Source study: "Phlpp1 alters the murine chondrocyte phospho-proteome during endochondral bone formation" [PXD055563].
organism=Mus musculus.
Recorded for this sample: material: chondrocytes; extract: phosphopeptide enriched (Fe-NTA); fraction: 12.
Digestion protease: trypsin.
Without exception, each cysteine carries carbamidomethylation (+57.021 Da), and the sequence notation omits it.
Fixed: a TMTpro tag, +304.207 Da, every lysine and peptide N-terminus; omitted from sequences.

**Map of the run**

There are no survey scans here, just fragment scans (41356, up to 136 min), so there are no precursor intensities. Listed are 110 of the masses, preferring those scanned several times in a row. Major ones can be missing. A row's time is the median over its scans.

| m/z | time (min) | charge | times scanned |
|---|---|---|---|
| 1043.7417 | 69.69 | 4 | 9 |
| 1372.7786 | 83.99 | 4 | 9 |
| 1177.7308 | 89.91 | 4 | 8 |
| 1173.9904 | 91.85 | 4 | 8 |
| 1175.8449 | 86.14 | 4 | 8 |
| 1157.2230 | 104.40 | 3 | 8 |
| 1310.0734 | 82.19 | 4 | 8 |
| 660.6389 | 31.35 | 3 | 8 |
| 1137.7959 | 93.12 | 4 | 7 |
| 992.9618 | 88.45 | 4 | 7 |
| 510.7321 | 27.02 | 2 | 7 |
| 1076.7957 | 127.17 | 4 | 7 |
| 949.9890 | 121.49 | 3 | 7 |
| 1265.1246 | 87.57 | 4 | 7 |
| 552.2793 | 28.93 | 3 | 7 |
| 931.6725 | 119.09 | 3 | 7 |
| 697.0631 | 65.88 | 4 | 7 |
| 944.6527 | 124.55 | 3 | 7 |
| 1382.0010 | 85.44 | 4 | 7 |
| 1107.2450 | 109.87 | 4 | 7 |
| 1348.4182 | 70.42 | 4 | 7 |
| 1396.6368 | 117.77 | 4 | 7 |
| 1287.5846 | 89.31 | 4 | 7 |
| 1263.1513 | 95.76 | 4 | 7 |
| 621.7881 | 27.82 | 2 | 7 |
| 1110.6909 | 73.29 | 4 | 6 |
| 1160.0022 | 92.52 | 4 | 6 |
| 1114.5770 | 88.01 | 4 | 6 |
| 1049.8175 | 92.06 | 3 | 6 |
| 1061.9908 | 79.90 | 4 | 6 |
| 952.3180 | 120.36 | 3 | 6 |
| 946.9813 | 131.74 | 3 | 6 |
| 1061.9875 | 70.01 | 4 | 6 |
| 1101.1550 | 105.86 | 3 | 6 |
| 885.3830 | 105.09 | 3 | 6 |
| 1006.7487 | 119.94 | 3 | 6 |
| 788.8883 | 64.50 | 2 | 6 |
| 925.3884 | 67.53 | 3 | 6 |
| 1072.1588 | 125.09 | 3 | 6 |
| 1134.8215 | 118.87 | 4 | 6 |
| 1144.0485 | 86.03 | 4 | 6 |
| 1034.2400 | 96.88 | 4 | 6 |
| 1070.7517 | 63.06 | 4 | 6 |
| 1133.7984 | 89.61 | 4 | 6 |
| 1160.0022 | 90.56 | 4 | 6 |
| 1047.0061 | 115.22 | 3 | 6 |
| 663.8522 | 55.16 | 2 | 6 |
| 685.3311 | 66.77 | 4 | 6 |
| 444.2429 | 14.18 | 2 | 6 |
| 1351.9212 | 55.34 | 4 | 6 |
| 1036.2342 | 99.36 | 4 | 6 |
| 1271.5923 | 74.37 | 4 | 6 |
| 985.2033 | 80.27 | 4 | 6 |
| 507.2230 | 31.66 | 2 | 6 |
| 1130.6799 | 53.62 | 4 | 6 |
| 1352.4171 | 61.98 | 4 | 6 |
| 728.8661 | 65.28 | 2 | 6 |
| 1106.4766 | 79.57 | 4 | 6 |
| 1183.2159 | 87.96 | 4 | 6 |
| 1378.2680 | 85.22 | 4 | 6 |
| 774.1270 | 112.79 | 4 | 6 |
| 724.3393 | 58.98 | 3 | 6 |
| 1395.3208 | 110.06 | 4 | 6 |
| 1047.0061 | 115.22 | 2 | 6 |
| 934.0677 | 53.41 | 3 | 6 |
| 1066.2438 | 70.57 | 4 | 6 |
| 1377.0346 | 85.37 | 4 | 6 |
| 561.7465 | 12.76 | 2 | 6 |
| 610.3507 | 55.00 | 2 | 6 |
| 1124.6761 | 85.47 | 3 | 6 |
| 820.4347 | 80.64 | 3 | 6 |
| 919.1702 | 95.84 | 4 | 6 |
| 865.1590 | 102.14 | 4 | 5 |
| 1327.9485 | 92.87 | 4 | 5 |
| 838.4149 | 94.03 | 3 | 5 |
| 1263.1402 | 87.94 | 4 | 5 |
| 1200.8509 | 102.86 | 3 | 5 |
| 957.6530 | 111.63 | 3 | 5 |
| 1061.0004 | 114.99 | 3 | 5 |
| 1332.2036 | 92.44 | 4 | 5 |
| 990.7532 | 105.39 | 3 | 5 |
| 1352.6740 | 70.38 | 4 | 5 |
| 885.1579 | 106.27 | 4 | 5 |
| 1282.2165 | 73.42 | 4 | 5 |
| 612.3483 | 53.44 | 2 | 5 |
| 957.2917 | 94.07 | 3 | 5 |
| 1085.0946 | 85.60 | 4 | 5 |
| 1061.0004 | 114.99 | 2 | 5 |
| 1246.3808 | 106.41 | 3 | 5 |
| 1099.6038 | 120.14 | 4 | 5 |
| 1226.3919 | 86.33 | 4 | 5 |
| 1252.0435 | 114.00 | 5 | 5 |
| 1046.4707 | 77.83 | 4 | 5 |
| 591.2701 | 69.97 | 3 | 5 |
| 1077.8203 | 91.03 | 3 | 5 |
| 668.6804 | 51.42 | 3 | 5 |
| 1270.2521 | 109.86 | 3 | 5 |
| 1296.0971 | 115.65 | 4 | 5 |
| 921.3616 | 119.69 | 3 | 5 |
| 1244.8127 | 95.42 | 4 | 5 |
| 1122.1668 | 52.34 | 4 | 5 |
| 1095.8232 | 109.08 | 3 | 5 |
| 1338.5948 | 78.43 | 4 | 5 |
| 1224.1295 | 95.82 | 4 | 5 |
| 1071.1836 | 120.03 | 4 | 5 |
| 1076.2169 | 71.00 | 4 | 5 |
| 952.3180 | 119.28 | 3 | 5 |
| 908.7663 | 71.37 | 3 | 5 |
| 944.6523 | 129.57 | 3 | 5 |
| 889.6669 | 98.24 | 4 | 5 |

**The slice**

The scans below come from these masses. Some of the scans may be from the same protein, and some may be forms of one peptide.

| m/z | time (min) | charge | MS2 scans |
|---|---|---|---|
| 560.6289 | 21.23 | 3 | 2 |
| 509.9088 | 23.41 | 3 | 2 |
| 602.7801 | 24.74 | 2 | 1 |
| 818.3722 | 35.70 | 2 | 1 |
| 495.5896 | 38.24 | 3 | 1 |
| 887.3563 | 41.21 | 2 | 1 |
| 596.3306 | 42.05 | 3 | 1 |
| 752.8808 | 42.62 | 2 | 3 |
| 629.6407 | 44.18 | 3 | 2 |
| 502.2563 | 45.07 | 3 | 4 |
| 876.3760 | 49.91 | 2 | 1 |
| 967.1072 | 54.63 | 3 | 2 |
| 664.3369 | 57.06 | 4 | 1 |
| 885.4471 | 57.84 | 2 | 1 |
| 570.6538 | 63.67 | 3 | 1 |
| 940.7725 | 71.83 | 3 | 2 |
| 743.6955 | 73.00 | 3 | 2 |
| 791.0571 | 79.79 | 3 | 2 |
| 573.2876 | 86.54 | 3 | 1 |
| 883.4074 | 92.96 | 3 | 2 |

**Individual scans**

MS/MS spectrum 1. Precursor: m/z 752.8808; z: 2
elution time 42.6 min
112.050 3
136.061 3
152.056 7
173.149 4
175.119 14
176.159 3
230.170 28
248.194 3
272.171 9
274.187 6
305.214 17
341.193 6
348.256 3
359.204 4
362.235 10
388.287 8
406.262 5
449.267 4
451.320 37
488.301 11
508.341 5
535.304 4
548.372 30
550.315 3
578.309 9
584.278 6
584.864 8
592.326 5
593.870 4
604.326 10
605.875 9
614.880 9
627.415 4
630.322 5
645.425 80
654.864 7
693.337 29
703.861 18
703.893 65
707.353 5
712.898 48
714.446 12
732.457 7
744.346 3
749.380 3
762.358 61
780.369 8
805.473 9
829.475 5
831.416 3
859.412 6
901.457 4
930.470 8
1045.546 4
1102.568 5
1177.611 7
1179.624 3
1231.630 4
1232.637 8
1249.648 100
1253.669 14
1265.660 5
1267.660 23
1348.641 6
Fragment annotation:
- 451.320: y1 +K
- 548.372: y2 +P
- 645.425: y3 +P
- 362.235: b1 +G
- 449.267: b2 +S
- 578.309: b3 +E
- 693.337: b4 +D
- 627.415: y3-H2O
- 714.446: y4-H3PO4
- 829.475: y5-H3PO4
- 1045.546: y7-H3PO4
- 762.358: b5-H3PO4
- 859.412: b6-H3PO4
- 550.315: a3
- 703.893: precursor-H3PO4(2+)
- 305.214: whole tag
Likeliest peptide: GSEDS(+79.97)PPK, confident, 99%
Protein: Phosphatidylserine synthase 1 (Ptdss1, Q99LH2)

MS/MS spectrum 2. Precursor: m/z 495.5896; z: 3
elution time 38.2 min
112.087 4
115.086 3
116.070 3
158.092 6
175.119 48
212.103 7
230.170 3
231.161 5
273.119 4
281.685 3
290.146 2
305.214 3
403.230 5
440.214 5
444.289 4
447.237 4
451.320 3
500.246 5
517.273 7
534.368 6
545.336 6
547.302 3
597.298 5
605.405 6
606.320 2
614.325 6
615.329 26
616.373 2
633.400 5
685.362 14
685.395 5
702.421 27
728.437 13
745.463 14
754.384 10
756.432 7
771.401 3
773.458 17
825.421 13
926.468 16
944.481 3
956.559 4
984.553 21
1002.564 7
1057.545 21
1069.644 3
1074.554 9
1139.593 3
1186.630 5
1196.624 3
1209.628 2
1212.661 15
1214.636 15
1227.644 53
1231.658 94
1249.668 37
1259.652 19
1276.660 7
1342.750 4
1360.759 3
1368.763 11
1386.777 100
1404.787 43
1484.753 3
Fragment annotation:
- 175.119: y1 +R
- 290.146: y2 +D
- 403.230: y3 +L
- 517.273: y4 +N
- 614.325: y5 +P
- 685.362: y6 +A
- 231.161: b1(2+) +R
- 281.685: b2(2+) +T
- 633.400: b3 +A
- 158.092: y1-NH3
- 273.119: y2-NH3
- 500.246: y4-NH3
- 597.298: y5-NH3
- 754.384: y7-H3PO4
- 825.421: y8-H3PO4
- 926.468: y9-H3PO4
- 545.336: b2-NH3
- 616.373: b3-NH3
- 702.421: b4-H3PO4
- 773.458: b5-H3PO4
- 984.553: b7-H3PO4
- 1212.661: b9-H3PO4
- 534.368: a2
- 605.405: a3
- 1484.753: precursor
- 440.214: int PNLD
- 112.087: immonium R-NH3
- 305.214: whole tag
Likeliest peptide: RTAS(+79.97)APNLDR, confident, 99%
Protein: a variant or close relative of Liprin-beta-1 (Ppfibp1, Q8C8U0)

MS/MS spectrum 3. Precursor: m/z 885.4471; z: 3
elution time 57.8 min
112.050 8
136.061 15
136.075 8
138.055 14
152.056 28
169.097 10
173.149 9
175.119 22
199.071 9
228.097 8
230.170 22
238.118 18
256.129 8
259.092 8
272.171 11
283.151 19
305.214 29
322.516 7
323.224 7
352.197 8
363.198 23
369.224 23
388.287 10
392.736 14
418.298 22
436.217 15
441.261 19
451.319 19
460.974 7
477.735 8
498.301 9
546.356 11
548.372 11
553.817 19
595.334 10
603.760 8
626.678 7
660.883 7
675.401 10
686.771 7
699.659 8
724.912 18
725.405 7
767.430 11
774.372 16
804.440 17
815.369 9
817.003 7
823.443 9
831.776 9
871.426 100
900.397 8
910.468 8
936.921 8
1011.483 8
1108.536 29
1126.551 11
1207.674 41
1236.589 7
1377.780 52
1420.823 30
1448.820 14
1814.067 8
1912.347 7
Fragment annotation:
- 175.119: y1 +R
- 363.198: y3 +ST
- 774.372: y7
- 871.426: y8 +P
- 436.217: y8(2+)
- 603.760: y11(2+) +PGT(+79.97)
- 392.736: b4(2+)
- 441.261: b5(2+) +P
- 553.817: b7(2+) +PQ
- 1207.674: b8 +T
- 660.883: b9(2+) +L
- 1377.780: b10 +G
- 1448.820: b11 +A
- 724.912: b11(2+)
- 477.735: y9-H3PO4(2+)
- 1011.483: y10-H3PO4
- 1108.536: y11-H3PO4
- 1236.589: y13-H3PO4
- 767.430: b4-NH3
- 595.334: b8-H2O(2+)
- 1420.823: a11
- 169.097: int AP
- 305.214: whole tag
Likeliest peptide: REPPPPQTLGAPGT(+79.97)PPQADSTR, confident, 99%
Protein: Splicing factor, arginine/serine-rich 19 (Scaf1, Q5U4C3)

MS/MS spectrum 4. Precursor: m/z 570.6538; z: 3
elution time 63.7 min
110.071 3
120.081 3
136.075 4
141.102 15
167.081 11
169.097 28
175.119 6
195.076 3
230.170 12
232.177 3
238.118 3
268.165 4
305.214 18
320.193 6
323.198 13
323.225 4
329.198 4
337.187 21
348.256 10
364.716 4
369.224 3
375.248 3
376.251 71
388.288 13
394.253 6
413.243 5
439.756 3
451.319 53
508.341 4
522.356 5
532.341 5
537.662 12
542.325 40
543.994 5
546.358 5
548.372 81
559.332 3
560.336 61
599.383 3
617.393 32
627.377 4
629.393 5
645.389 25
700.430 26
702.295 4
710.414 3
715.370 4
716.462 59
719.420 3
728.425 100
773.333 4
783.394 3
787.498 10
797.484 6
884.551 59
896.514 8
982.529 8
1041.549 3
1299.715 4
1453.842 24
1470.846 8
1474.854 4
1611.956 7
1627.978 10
Fragment annotation:
- 451.319: y1 +K
- 548.372: y2 +P
- 715.370: y3 +S(+79.97)
- 982.529: y6 +PAV
- 376.251: b1 +A
- 560.336: b3 +PS
- 728.425: b5 +PA
- 896.514: b7 +PA
- 617.393: y3-H3PO4
- 716.462: y4-H3PO4
- 787.498: y5-H3PO4
- 394.253: y5-H3PO4(2+)
- 884.551: y6-H3PO4
- 542.325: b3-H2O
- 710.414: b5-H2O
- 348.256: a1
- 532.341: a3
- 700.430: a5
- 141.102: int PA-CO
- 169.097: int PA
- 268.165: int PAV
- 337.187: int PAPA
- 305.214: whole tag
Likeliest peptide: APSPAPAVS(+79.97)PK, confident, 99%
Protein: Splicing factor, arginine/serine-rich 19 (Scaf1, Q5U4C3)

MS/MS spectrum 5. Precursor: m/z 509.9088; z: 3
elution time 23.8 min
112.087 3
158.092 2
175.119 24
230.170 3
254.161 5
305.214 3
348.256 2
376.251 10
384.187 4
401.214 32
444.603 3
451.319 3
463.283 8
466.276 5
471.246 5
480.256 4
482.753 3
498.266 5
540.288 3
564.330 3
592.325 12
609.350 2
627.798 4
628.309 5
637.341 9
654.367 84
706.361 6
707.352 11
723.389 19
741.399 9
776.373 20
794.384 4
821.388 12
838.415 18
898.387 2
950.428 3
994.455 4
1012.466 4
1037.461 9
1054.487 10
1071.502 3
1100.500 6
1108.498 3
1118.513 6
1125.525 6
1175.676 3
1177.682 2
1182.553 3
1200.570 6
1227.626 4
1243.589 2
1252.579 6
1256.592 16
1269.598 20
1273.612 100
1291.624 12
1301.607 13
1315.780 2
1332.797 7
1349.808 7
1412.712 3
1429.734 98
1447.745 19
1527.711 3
Fragment annotation:
- 175.119: y1 +R
- 401.214: y3 +PE
- 654.367: y5 +PR
- 376.251: b1 +A
- 463.283: b2 +S
- 592.325: b3 +E
- 707.352: b4 +D
- 158.092: y1-NH3
- 384.187: y3-NH3
- 540.288: y4-NH3
- 637.341: y5-NH3
- 723.389: y6-H3PO4
- 838.415: y7-H3PO4
- 1054.487: y9-H3PO4
- 776.373: b5-H3PO4
- 628.309: b9-H3PO4(2+)
- 348.256: a1
- 564.330: a3
- 1527.711: precursor
- 480.256: int PRPE
- 112.087: immonium R-NH3
- 305.214: whole tag
Likeliest peptide: ASEDS(+79.97)PRPER, confident, 99%
Protein: Killer cell lectin-like receptor subfamily G member 2 (Klrg2, Q3UM83)

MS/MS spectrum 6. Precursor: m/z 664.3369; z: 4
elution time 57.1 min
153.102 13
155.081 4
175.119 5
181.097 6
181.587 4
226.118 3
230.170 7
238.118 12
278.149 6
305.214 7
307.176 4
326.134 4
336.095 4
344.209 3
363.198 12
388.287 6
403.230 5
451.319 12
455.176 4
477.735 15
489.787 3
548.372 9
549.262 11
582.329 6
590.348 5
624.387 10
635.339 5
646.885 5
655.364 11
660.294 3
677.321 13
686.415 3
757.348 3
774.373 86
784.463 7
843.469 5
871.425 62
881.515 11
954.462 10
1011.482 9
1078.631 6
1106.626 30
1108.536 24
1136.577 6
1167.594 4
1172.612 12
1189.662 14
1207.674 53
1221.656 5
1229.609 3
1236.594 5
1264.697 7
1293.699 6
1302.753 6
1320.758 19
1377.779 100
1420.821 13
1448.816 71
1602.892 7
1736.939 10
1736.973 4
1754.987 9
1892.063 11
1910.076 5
Same neutral mass as scan 3, in a different charge state. Shared peaks include scan 3's b8, b10, b11, y1, y3, y7 and y8.
Fragment annotation:
- 175.119: y1 +R
- 363.198: y3 +ST
- 549.262: y5 +AD
- 677.321: y6 +Q
- 774.373: y7 +P
- 871.425: y8 +P
- 344.209: b3(2+) +REP
- 784.463: b4 +P
- 881.515: b5 +P
- 489.787: b6(2+) +P
- 1106.626: b7 +Q
- 1207.674: b8 +T
- 1320.758: b9 +L
- 1377.779: b10 +G
- 1448.816: b11 +A
- 1602.892: b13 +PG
- 660.294: y6-NH3
- 757.348: y7-NH3
- 954.462: y9-H3PO4
- 477.735: y9-H3PO4(2+)
- 1011.482: y10-H3PO4
- 1108.536: y11-H3PO4
- 1236.594: y13-H3PO4
- 1189.662: b8-H2O
- 1302.753: b9-H2O
- 843.469: b14-H3PO4(2+)
- 1078.631: a7
- 1420.821: a11
- 155.081: int PG
- 226.118: int PQ
- 336.095: int PGT(+79.97)
- 305.214: whole tag
Likeliest peptide: REPPPPQTLGAPGT(+79.97)PPQADSTR, confident, 99%
Protein: Splicing factor, arginine/serine-rich 19 (Scaf1, Q5U4C3)

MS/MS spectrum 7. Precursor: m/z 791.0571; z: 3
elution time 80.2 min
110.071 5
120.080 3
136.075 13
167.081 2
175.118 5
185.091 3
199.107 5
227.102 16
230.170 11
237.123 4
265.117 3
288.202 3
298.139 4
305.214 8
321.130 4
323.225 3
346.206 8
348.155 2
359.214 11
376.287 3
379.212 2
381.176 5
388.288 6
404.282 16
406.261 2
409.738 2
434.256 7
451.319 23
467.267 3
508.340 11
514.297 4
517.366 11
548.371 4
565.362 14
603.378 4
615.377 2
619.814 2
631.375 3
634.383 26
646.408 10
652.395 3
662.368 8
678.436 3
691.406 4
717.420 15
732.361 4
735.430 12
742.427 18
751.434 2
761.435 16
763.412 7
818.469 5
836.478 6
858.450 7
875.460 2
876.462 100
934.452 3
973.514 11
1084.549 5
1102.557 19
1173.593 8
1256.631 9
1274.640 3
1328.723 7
Fragment annotation:
- 451.319: y1 +K
- 508.340: y2 +G
- 565.362: y3 +G
- 732.361: y4 +S(+79.97)
- 934.452: y6 +TT
- 404.282: b1 +V
- 517.366: b2 +L
- 646.408: b3 +E
- 761.435: b4 +D
- 876.462: b5 +D
- 973.514: b6 +P
- 1102.557: b7 +E
- 1173.593: b8 +A
- 1274.640: b9 +T
- 634.383: y4-H3PO4
- 735.430: y5-H3PO4
- 836.478: y6-H3PO4
- 858.450: b5-H2O
- 1084.549: b7-H2O
- 1256.631: b9-H2O
- 376.287: a1
- 199.107: int PE-CO
- 227.102: int PE
- 237.123: int TY-CO
- 265.117: int TY
- 298.139: int PEA
- 136.075: immonium Y
- 305.214: whole tag
Likeliest peptide: VLEDDPEATYTTS(+79.97)GGK, probable, 95%
Protein: Ephrin type-A receptor 2 (Epha2, Q03145)

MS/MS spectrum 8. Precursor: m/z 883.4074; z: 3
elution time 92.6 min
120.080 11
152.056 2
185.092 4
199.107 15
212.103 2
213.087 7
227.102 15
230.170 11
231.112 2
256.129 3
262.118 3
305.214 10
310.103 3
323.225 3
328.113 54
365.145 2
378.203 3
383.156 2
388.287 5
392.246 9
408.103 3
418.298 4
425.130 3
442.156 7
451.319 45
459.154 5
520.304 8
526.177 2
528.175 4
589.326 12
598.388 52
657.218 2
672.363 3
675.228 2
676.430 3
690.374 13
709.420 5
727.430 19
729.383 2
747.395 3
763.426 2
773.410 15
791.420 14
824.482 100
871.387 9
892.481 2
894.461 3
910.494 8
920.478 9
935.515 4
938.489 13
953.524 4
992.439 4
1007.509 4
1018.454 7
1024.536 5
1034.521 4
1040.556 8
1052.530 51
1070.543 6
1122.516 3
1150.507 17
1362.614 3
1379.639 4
Fragment annotation:
- 451.319: y1 +K
- 598.388: y2 +F
- 727.430: y3 +E
- 824.482: y4 +P
- 953.524: y5 +E
- 1040.556: y6 +S
- 392.246: b1 +S
- 520.304: b2 +Q
- 1150.507: b7
- 709.420: y3-H2O
- 935.515: y5-H2O
- 589.326: b3-H3PO4
- 690.374: b4-H3PO4
- 791.420: b5-H3PO4
- 871.387: b5-H2O
- 938.489: b6-H3PO4
- 1018.454: b6-H2O
- 1052.530: b7-H3PO4
- 1379.639: b10-H3PO4
- 1122.516: a7
- 185.092: int PD-CO
- 199.107: int EP-CO
- 212.103: int NP
- 213.087: int PD
- 227.102: int EP
- 262.118: int FN
- 328.113: int PDD
- 442.156: int NPDD
- 459.154: int PDDM
- 675.228: int PDDMSE
- 120.080: immonium F
- 305.214: whole tag
Likeliest peptide: SQS(+79.97)TTFNPDDMSEPEFK, likely, 80%; SQST(+79.97)TFNPDDMSEPEFK, unlikely, 15%
Protein: Liprin-beta-1 (Ppfibp1, Q8C8U0)

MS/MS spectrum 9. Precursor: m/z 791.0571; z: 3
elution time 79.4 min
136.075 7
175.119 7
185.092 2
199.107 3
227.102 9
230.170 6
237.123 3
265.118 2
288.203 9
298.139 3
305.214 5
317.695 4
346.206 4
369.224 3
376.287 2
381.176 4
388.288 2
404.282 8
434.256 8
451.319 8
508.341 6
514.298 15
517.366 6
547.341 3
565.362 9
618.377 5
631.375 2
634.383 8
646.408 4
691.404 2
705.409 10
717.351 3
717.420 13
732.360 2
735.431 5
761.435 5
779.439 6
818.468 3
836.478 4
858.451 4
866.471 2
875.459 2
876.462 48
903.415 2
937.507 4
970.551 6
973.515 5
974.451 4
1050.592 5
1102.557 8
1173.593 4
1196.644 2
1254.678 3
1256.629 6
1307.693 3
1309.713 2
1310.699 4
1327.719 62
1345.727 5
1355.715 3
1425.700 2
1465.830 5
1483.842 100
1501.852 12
Same precursor as scan 7. Recurring here: scan 7's b5, b6, b7, b8, y1, y2, y3 and y4.
Fragment annotation:
- 451.319: y1 +K
- 508.341: y2 +G
- 565.362: y3 +G
- 732.360: y4 +S(+79.97)
- 404.282: b1 +V
- 517.366: b2 +L
- 646.408: b3 +E
- 761.435: b4 +D
- 876.462: b5 +D
- 973.515: b6 +P
- 1102.557: b7 +E
- 1173.593: b8 +A
- 634.383: y4-H3PO4
- 317.695: y4-H3PO4(2+)
- 735.431: y5-H3PO4
- 836.478: y6-H3PO4
- 858.451: b5-H2O
- 1256.629: b9-H2O
- 376.287: a1
- 298.139: int PEA
- 136.075: immonium Y
- 305.214: whole tag
Likeliest peptide: VLEDDPEATYTTS(+79.97)GGK, confident, 99%
Protein: Ephrin type-A receptor 2 (Epha2, Q03145)

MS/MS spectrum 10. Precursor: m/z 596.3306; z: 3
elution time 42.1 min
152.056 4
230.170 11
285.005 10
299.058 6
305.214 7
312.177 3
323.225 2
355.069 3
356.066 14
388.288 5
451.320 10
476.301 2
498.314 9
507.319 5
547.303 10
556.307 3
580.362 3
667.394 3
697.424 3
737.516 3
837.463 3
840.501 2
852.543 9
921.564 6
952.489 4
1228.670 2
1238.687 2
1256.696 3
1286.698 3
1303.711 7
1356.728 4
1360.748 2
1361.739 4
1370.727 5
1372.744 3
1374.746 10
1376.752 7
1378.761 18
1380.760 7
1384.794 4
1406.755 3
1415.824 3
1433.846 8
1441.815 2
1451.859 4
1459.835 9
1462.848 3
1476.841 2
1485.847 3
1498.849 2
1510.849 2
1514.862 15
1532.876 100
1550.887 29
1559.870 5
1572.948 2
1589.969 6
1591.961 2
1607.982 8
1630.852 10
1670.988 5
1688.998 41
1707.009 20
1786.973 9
Fragment annotation:
- 451.320: y1 +K
- 580.362: y2 +E
- 667.394: y3 +S
- 737.516: b1 +K
- 852.543: b2 +D
- 837.463: y5-H3PO4
- 952.489: y6-H3PO4
- 921.564: b3-H3PO4
- 1238.687: b6-H3PO4
- 1786.973: precursor
- 305.214: whole tag
Likeliest peptide: KDS(+79.97)TSEK, likely, 75%; KDST(+79.97)SEK, unlikely, 15%
Protein: Syntaxin-18 (Stx18, Q8VDS8)

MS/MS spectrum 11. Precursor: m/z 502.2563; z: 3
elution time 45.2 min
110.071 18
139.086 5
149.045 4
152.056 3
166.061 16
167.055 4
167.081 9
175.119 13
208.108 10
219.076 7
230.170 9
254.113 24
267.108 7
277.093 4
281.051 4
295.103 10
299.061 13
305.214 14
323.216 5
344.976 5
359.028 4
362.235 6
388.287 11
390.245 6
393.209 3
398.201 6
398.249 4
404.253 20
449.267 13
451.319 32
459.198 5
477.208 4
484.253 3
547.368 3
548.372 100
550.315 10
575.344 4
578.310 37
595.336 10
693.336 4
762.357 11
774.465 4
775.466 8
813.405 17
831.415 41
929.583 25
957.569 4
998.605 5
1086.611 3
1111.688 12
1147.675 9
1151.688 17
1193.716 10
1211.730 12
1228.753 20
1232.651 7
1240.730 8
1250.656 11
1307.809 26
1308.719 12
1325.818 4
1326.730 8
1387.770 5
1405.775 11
Same neutral mass as scan 1, at another charge, but 3 min later. The peaks in common include scan 1's b1, b2, b3, b4, y1 and y2.
Fragment annotation:
- 451.319: y1 +K
- 548.372: y2 +P
- 323.216: y3(2+) +P
- 362.235: b1 +G
- 449.267: b2 +S
- 578.310: b3 +E
- 693.336: b4 +D
- 398.201: y4-NH3(2+)
- 762.357: b5-H3PO4
- 550.315: a3
- 305.214: whole tag
Likeliest peptide: GSEDS(+79.97)PPK, confident, 99%
Protein: Phosphatidylserine synthase 1 (Ptdss1, Q99LH2)

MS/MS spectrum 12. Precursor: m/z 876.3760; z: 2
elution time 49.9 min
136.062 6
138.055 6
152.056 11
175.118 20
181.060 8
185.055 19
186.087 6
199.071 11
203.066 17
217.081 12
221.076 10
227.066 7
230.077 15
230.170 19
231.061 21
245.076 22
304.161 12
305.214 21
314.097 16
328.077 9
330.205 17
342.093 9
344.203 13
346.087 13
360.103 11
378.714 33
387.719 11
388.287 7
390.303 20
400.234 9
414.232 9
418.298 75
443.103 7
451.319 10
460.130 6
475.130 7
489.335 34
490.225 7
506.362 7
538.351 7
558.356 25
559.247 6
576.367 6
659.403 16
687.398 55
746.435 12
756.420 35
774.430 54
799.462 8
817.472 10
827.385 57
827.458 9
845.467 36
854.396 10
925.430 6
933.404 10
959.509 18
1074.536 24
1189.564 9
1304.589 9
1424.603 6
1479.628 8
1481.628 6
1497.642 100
Fragment annotation:
- 175.118: y1 +R
- 304.161: y2 +E
- 490.225: y4 +GE
- 559.247: y5-H3PO4
- 933.404: y8-H3PO4
- 1479.628: b11-H3PO4
- 827.385: precursor-H3PO4(2+)
- 305.214: whole tag
Likeliest peptide: GTEETSWS(+79.97)GEER, possible, 40%; GTEET(+79.97)SWSGEER, unlikely, 30%; GTEETS(+79.97)WSGEER, unlikely, 15%
Protein: Splicing factor, arginine/serine-rich 19 (Scaf1, Q5U4C3)

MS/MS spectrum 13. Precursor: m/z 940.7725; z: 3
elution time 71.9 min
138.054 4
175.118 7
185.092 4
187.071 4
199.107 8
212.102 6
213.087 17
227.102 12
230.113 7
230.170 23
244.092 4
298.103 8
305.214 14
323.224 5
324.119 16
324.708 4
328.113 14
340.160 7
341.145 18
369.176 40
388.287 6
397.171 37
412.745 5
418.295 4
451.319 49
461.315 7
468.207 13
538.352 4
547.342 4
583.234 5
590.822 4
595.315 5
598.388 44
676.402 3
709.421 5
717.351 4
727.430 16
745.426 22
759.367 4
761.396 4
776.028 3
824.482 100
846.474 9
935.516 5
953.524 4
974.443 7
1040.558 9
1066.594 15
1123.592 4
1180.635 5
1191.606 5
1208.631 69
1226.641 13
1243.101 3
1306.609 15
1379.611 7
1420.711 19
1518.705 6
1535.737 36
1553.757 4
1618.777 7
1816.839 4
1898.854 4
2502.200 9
Fragment annotation:
- 451.319: y1 +K
- 598.388: y2 +F
- 727.430: y3 +E
- 824.482: y4 +P
- 412.745: y4(2+)
- 953.524: y5 +E
- 1040.558: y6 +S
- 461.315: b1 +R
- 676.402: b3 +SQ
- 1306.609: b8
- 709.421: y3-H2O
- 935.516: y5-H2O
- 1123.592: y7-CH4SO
- 745.426: b4-H3PO4
- 846.474: b5-H3PO4
- 1208.631: b8-H3PO4
- 1420.711: b10-H3PO4
- 1535.737: b11-H3PO4
- 1898.854: b14-H3PO4
- 185.092: int PD-CO
- 199.107: int EP-CO
- 212.102: int NP
- 213.087: int PD
- 227.102: int EP
- 328.113: int PDD
- 305.214: whole tag
Likeliest peptide: RSQS(+79.97)TTFNPDDM(+15.99)SEPEFK, possible, 40%; RSQSTT(+79.97)FNPDDM(+15.99)SEPEFK, unlikely, 35%; RSQST(+79.97)TFNPDDM(+15.99)SEPEFK, unlikely, 25%
Protein: Liprin-beta-1 (Ppfibp1, Q8C8U0)

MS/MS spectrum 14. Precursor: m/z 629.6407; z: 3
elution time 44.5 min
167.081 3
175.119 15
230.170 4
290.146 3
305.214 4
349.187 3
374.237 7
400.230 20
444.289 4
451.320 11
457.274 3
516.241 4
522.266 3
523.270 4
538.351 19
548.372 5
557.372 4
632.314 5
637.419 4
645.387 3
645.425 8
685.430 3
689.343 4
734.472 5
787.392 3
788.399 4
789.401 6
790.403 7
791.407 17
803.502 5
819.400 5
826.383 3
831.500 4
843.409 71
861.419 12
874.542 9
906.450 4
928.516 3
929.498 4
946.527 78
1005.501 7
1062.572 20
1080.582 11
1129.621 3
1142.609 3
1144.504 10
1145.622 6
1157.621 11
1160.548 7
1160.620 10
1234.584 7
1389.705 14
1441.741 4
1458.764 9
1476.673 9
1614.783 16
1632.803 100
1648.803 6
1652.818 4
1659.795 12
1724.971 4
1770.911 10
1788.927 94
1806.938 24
Fragment annotation:
- 175.119: y1 +R
- 400.230: y3 +PQ
- 831.500: b4
- 946.527: b5 +D
- 1157.621: b7 +PN
- 632.314: y5-H3PO4
- 843.409: y7-H3PO4
- 557.372: b2-NH3
- 685.430: b3-NH3
- 928.516: b5-H2O
- 929.498: b5-NH3
- 1389.705: b9-H3PO4
- 803.502: a4
- 1129.621: a7
- 305.214: whole tag
Likeliest peptide: RLQEDPNYS(+79.97)PQR, probable, 90%
Protein: Large proline-rich protein BAG6 (Bag6, Q9Z1R2)

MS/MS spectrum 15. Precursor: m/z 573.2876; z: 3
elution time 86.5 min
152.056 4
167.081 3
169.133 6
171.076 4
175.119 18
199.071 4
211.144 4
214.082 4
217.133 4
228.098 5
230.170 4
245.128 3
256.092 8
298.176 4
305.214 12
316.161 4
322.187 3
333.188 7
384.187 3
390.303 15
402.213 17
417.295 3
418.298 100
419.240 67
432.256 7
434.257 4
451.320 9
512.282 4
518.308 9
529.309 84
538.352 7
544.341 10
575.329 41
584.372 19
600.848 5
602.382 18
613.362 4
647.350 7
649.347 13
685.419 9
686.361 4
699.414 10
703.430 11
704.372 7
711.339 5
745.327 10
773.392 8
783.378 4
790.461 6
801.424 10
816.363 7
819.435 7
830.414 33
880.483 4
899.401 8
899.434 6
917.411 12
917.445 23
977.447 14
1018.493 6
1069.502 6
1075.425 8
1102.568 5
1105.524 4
Fragment annotation:
- 175.119: y1 +R
- 322.187: y2 +F
- 419.240: y3 +P
- 518.308: y4 +V
- 575.329: y5 +G
- 704.372: y6 +E
- 418.298: b1 +L
- 602.382: b3 +PS
- 703.430: b4 +T
- 790.461: b5 +S
- 402.213: y3-NH3
- 686.361: y6-H2O
- 773.392: y7-H3PO4
- 830.414: y8-H3PO4
- 917.445: y9-H3PO4
- 1018.493: y10-H3PO4
- 1105.524: y11-H3PO4
- 584.372: b3-H2O
- 685.419: b4-H2O
- 1102.568: b9-H3PO4
- 390.303: a1
- 217.133: int PF-CO
- 245.128: int PF
- 305.214: whole tag
Likeliest peptide: LPSTSGS(+79.97)EGVPFR, confident, 99%
Protein: Ephrin type-A receptor 2 (Epha2, Q03145)

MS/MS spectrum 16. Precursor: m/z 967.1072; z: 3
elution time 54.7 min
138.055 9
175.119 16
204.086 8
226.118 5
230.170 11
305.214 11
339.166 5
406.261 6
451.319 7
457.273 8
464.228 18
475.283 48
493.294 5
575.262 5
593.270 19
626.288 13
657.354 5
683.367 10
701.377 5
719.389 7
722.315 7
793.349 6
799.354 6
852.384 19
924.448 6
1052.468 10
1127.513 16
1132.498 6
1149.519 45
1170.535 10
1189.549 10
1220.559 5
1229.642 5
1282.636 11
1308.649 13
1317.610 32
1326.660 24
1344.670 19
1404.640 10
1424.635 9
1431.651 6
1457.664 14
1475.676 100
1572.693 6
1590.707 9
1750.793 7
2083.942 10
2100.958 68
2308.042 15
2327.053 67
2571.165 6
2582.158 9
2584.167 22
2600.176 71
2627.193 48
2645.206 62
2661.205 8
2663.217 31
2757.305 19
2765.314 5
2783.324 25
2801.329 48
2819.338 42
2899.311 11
Fragment annotation:
- 175.119: y1 +R
- 464.228: y4 +AMS
- 593.270: y5 +E
- 722.315: y6 +E
- 793.349: y7 +A
- 1052.468: y10 +GTT
- 1149.519: y11 +P
- 575.262: y11(2+)
- 1220.559: y12 +A
- 1317.610: y13 +P
- 1404.640: y14 +S
- 1475.676: y15 +A
- 1590.707: y16 +N(+0.98)
- 2100.958: y20
- 2327.053: y22 +PE
- 406.261: b1 +T
- 799.354: b4 +S(+79.97)PE
- 1424.635: b9
- 1750.793: b13
- 1132.498: y11-NH3
- 1457.664: y15-H2O
- 1572.693: y16-H2O
- 2083.942: y20-NH3
- 475.283: b2-H3PO4
- 701.377: b4-H3PO4
- 1326.660: b9-H3PO4
- 2899.311: precursor
- 226.118: int PQ
- 626.288: int PQREN(+0.98)
- 305.214: whole tag
Likeliest peptide: TS(+79.97)PEPQREN(+0.98)ASPAPGTTAEEAMSR, probable, 90%
Protein: Large proline-rich protein BAG6 (Bag6, Q9Z1R2)

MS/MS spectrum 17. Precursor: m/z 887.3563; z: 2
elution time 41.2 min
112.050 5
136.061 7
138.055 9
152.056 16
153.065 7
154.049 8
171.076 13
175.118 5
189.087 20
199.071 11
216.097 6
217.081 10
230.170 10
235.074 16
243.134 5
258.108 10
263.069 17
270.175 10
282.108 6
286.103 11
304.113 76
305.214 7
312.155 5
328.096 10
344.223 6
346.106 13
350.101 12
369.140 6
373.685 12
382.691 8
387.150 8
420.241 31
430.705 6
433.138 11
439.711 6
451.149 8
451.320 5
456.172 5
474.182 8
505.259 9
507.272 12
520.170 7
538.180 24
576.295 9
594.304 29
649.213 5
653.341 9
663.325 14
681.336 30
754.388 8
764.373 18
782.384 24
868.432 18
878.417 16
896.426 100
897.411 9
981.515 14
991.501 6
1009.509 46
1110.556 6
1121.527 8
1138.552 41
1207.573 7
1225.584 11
Fragment annotation:
- 420.241: b1 +D
- 507.272: b2 +S
- 594.304: b3 +S
- 681.336: b4 +S
- 782.384: b5 +T
- 896.426: b6 +N
- 1009.509: b7 +L
- 1138.552: b8 +E
- 1225.584: b9 +S
- 189.087: y2-H3PO4
- 304.113: y3-H3PO4
- 451.149: y4-H3PO4
- 538.180: y5-H3PO4
- 576.295: b3-H2O
- 663.325: b4-H2O
- 764.373: b5-H2O
- 878.417: b6-H2O
- 991.501: b7-H2O
- 1121.527: b8-NH3
- 1207.573: b9-H2O
- 653.341: a4
- 754.388: a5
- 868.432: a6
- 981.515: a7
- 1110.556: a8
- 199.071: int ES-H2O
- 216.097: int TN
- 217.081: int ES
- 235.074: int SM(+15.99)
- 243.134: int LE
- 263.069: int M(+15.99)D
- 350.101: int SM(+15.99)D
- 305.214: whole tag
Likeliest peptide: DSSSTNLESM(+15.99)DT(+79.97)S, likely, 80%; DSSSTNLESM(+15.99)DTS(+79.97), unlikely, 15%
Protein: Cullin-associated NEDD8-dissociated protein 1 (Cand1, Q6ZQ38)

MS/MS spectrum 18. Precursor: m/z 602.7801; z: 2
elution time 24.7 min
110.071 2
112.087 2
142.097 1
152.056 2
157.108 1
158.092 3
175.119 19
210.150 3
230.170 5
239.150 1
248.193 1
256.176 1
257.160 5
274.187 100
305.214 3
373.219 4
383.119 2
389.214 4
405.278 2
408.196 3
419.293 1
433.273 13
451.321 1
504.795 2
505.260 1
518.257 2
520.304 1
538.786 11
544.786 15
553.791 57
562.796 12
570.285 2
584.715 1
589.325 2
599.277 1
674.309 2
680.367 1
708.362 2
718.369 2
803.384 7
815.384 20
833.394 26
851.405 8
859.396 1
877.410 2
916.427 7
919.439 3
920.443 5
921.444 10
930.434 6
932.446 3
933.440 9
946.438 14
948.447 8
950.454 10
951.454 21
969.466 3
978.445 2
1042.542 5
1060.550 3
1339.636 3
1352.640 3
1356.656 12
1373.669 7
Fragment annotation:
- 175.119: y1 +R
- 274.187: y2 +V
- 389.214: y3 +D
- 518.257: y4 +E
- 433.273: b1 +Q
- 520.304: b2 +S
- 157.108: y1-H2O
- 158.092: y1-NH3
- 256.176: y2-H2O
- 257.160: y2-NH3
- 674.309: y6-H3PO4
- 589.325: b3-H3PO4
- 718.369: b4-H3PO4
- 833.394: b5-H3PO4
- 405.278: a1
- 553.791: precursor-H3PO4(2+)
- 112.087: immonium R-NH3
- 305.214: whole tag
Likeliest peptide: QSS(+79.97)EDVR, probable, 95%
Protein: Ephrin type-A receptor 2 (Epha2, Q03145)

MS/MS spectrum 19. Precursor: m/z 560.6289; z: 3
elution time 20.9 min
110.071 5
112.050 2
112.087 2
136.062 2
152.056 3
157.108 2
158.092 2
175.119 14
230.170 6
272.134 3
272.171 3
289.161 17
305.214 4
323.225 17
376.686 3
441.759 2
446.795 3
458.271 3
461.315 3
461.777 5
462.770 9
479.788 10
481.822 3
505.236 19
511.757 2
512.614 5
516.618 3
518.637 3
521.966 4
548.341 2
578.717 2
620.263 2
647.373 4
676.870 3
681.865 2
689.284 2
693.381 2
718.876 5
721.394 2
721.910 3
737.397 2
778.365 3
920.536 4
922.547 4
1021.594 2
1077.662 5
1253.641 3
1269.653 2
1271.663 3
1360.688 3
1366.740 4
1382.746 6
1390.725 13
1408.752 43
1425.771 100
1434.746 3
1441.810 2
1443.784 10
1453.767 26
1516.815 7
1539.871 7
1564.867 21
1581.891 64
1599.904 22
Fragment annotation:
- 175.119: y1 +R
- 289.161: y2 +N
- 505.236: y4 +SE
- 620.263: y5 +D
- 461.315: b1 +R
- 157.108: y1-H2O
- 158.092: y1-NH3
- 272.134: y2-NH3
- 689.284: y6-H3PO4
- 481.822: b3-H3PO4(2+)
- 1077.662: b4-H3PO4
- 647.373: b6-H3PO4(2+)
- 112.087: immonium R-NH3
- 305.214: whole tag
Likeliest peptide: RKS(+79.97)DSENR, probable, 90%
Protein: AP-3 complex subunit beta-1 (Ap3b1, Q9Z1T1)

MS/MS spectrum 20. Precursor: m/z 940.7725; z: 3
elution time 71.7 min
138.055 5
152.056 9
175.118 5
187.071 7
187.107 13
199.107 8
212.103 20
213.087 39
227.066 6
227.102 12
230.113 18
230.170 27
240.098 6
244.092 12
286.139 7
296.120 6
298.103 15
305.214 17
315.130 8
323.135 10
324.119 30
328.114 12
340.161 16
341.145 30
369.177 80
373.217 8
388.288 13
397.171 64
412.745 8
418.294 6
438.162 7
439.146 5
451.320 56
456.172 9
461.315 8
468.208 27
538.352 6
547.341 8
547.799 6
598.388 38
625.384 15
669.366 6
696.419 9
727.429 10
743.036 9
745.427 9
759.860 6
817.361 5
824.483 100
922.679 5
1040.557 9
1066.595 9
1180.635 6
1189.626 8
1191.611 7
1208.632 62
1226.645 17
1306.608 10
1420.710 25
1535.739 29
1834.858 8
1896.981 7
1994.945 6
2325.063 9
Fragment annotation:
- 451.320: y1 +K
- 598.388: y2 +F
- 727.429: y3 +E
- 824.483: y4 +P
- 412.745: y4(2+)
- 1040.557: y6 +SE
- 461.315: b1 +R
- 1306.608: b8
- 817.361: b11(2+) +PDD
- 745.427: b4-H3PO4
- 373.217: b4-H3PO4(2+)
- 547.799: b7-H3PO4(2+)
- 1208.632: b8-H3PO4
- 1420.710: b10-H3PO4
- 1535.739: b11-H3PO4
- 328.114: int PDD
- 305.214: whole tag
Likeliest peptide: RSQS(+79.97)TTFNPDDM(+15.99)SEPEFK, likely, 65%; RS(+79.97)QSTTFNPDDM(+15.99)SEPEFK, unlikely, 30%
Protein: Liprin-beta-1 (Ppfibp1, Q8C8U0)

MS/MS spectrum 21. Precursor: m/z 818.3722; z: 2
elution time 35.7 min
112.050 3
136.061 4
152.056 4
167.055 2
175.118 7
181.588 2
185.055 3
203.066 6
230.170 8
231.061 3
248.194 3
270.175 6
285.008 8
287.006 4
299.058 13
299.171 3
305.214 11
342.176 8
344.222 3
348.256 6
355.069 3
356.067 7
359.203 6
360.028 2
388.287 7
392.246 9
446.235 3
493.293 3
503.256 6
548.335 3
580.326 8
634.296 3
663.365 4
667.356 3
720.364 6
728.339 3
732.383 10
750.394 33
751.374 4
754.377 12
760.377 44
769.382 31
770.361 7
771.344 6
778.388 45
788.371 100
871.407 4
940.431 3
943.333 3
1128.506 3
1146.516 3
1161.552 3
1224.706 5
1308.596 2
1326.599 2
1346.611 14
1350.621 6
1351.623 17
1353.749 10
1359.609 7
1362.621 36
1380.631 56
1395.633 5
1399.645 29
Fragment annotation:
- 175.118: y1 +R
- 359.203: y3 +PS
- 446.235: y4 +S
- 503.256: y5 +G
- 634.296: y6 +M
- 788.371: y8 +PG
- 392.246: b1 +S
- 493.293: b2 +T
- 580.326: b3 +S
- 667.356: b4 +S
- 342.176: y3-NH3
- 770.361: y8-H2O
- 771.344: y8-NH3
- 871.407: y9-H3PO4
- 1146.516: y12-H3PO4
- 750.394: b5-H3PO4
- 769.382: precursor-H3PO4(2+)
- 305.214: whole tag
Likeliest peptide: STSST(+79.97)PGMGSPSR, confident, 98%
Protein: Liprin-beta-1 (Ppfibp1, Q8C8U0)

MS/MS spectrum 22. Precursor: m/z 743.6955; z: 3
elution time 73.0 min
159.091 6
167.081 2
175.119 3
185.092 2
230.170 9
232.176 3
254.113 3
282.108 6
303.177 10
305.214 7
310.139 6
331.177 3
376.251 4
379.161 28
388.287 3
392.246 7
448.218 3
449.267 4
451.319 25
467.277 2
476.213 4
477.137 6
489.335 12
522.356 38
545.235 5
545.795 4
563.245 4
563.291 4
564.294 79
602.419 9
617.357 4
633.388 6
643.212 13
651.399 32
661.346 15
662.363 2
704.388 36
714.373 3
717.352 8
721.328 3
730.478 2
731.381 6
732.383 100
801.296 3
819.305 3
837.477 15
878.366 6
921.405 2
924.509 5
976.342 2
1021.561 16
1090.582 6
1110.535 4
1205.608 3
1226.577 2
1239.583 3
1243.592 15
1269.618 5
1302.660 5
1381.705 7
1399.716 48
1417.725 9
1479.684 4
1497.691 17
Fragment annotation:
- 451.319: y1 +K
- 522.356: y2 +A
- 651.399: y3 +E
- 837.477: y4 +W
- 924.509: y5 +S
- 1021.561: y6 +P
- 1497.691: y10
- 392.246: b1 +S
- 449.267: b2 +G
- 564.294: b3 +D
- 661.346: b4 +P
- 732.383: b5 +A
- 633.388: y3-H2O
- 1090.582: y7-H3PO4
- 545.795: y7-H3PO4(2+)
- 1205.608: y8-H3PO4
- 1302.660: y9-H3PO4
- 1399.716: y10-H3PO4
- 1479.684: y10-H2O
- 714.373: b5-H2O
- 1110.535: b9-H3PO4
- 704.388: a5
- 167.081: int PS-H2O
- 185.092: int PS
- 310.139: int PPD
- 477.137: int PPDS(+79.97)
- 159.091: immonium W
- 305.214: whole tag
Likeliest peptide: SGDPAPPDS(+79.97)PSWEAK, confident, 99%
Protein: Splicing factor, arginine/serine-rich 19 (Scaf1, Q5U4C3)

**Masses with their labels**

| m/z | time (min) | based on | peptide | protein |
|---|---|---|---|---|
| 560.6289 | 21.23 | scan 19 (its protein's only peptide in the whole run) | RKS(+79.97)DSENR | Ap3b1 (rests on one peptide) |
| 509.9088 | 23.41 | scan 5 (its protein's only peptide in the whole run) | ASEDS(+79.97)PRPER | Klrg2 (rests on one peptide) |
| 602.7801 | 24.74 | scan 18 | QSS(+79.97)EDVR | Epha2 |
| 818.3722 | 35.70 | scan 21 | STSST(+79.97)PGMGSPSR | Ppfibp1 |
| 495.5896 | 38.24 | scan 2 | RTAS(+79.97)APNLDR | a variant or close relative of Ppfibp1 |
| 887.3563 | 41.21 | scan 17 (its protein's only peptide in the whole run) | DSSSTNLESM(+15.99)DT(+79.97)S (site uncertain) | Cand1 (rests on one peptide) |
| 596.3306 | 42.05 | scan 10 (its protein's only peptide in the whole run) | KDS(+79.97)TSEK (site uncertain) | Stx18 (rests on one peptide) |
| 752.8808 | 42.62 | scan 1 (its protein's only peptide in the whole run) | GSEDS(+79.97)PPK | Ptdss1 (rests on one peptide) |
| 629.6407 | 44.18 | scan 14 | RLQEDPNYS(+79.97)PQR | Bag6 |
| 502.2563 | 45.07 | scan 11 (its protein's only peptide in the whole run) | GSEDS(+79.97)PPK | Ptdss1 (rests on one peptide) |
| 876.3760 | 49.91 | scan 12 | GTEETSWS(+79.97)GEER (site uncertain) | Scaf1 |
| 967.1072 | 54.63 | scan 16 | TS(+79.97)PEPQREN(+0.98)ASPAPGTTAEEAMSR | Bag6 |
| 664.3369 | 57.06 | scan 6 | REPPPPQTLGAPGT(+79.97)PPQADSTR | Scaf1 |
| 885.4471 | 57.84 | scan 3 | REPPPPQTLGAPGT(+79.97)PPQADSTR | Scaf1 |
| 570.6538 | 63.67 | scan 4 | APSPAPAVS(+79.97)PK | Scaf1 |
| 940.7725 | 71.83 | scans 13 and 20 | RSQS(+79.97)TTFNPDDM(+15.99)SEPEFK (site uncertain) | Ppfibp1 |
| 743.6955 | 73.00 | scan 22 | SGDPAPPDS(+79.97)PSWEAK | Scaf1 |
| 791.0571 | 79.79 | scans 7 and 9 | VLEDDPEATYTTS(+79.97)GGK | Epha2 |
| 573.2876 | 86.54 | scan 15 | LPSTSGS(+79.97)EGVPFR | Epha2 |
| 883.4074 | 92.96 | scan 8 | SQS(+79.97)TTFNPDDMSEPEFK (site uncertain) | Ppfibp1 |

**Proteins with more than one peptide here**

- Scans 2, 8, 13, 20 and 21: 4 peptides of Liprin-beta-1 (Ppfibp1, Q8C8U0) or of its close relatives.
- Scans 3, 4, 6, 12 and 22: 4 peptides of Splicing factor, arginine/serine-rich 19 (Scaf1, Q5U4C3). These scans cover residues 315-336, 510-524, 674-684 and 905-916 of its 1256 residues.
- Scans 7, 9, 15 and 18: 3 peptides of Ephrin type-A receptor 2 (Epha2, Q03145). These scans cover residues 570-576, 764-779 and 896-908 of its 977 residues.
- Scans 14 and 16: 2 peptides of Large proline-rich protein BAG6 (Bag6, Q9Z1R2). These scans cover residues 985-1008 and 1131-1142 of its 1154 residues.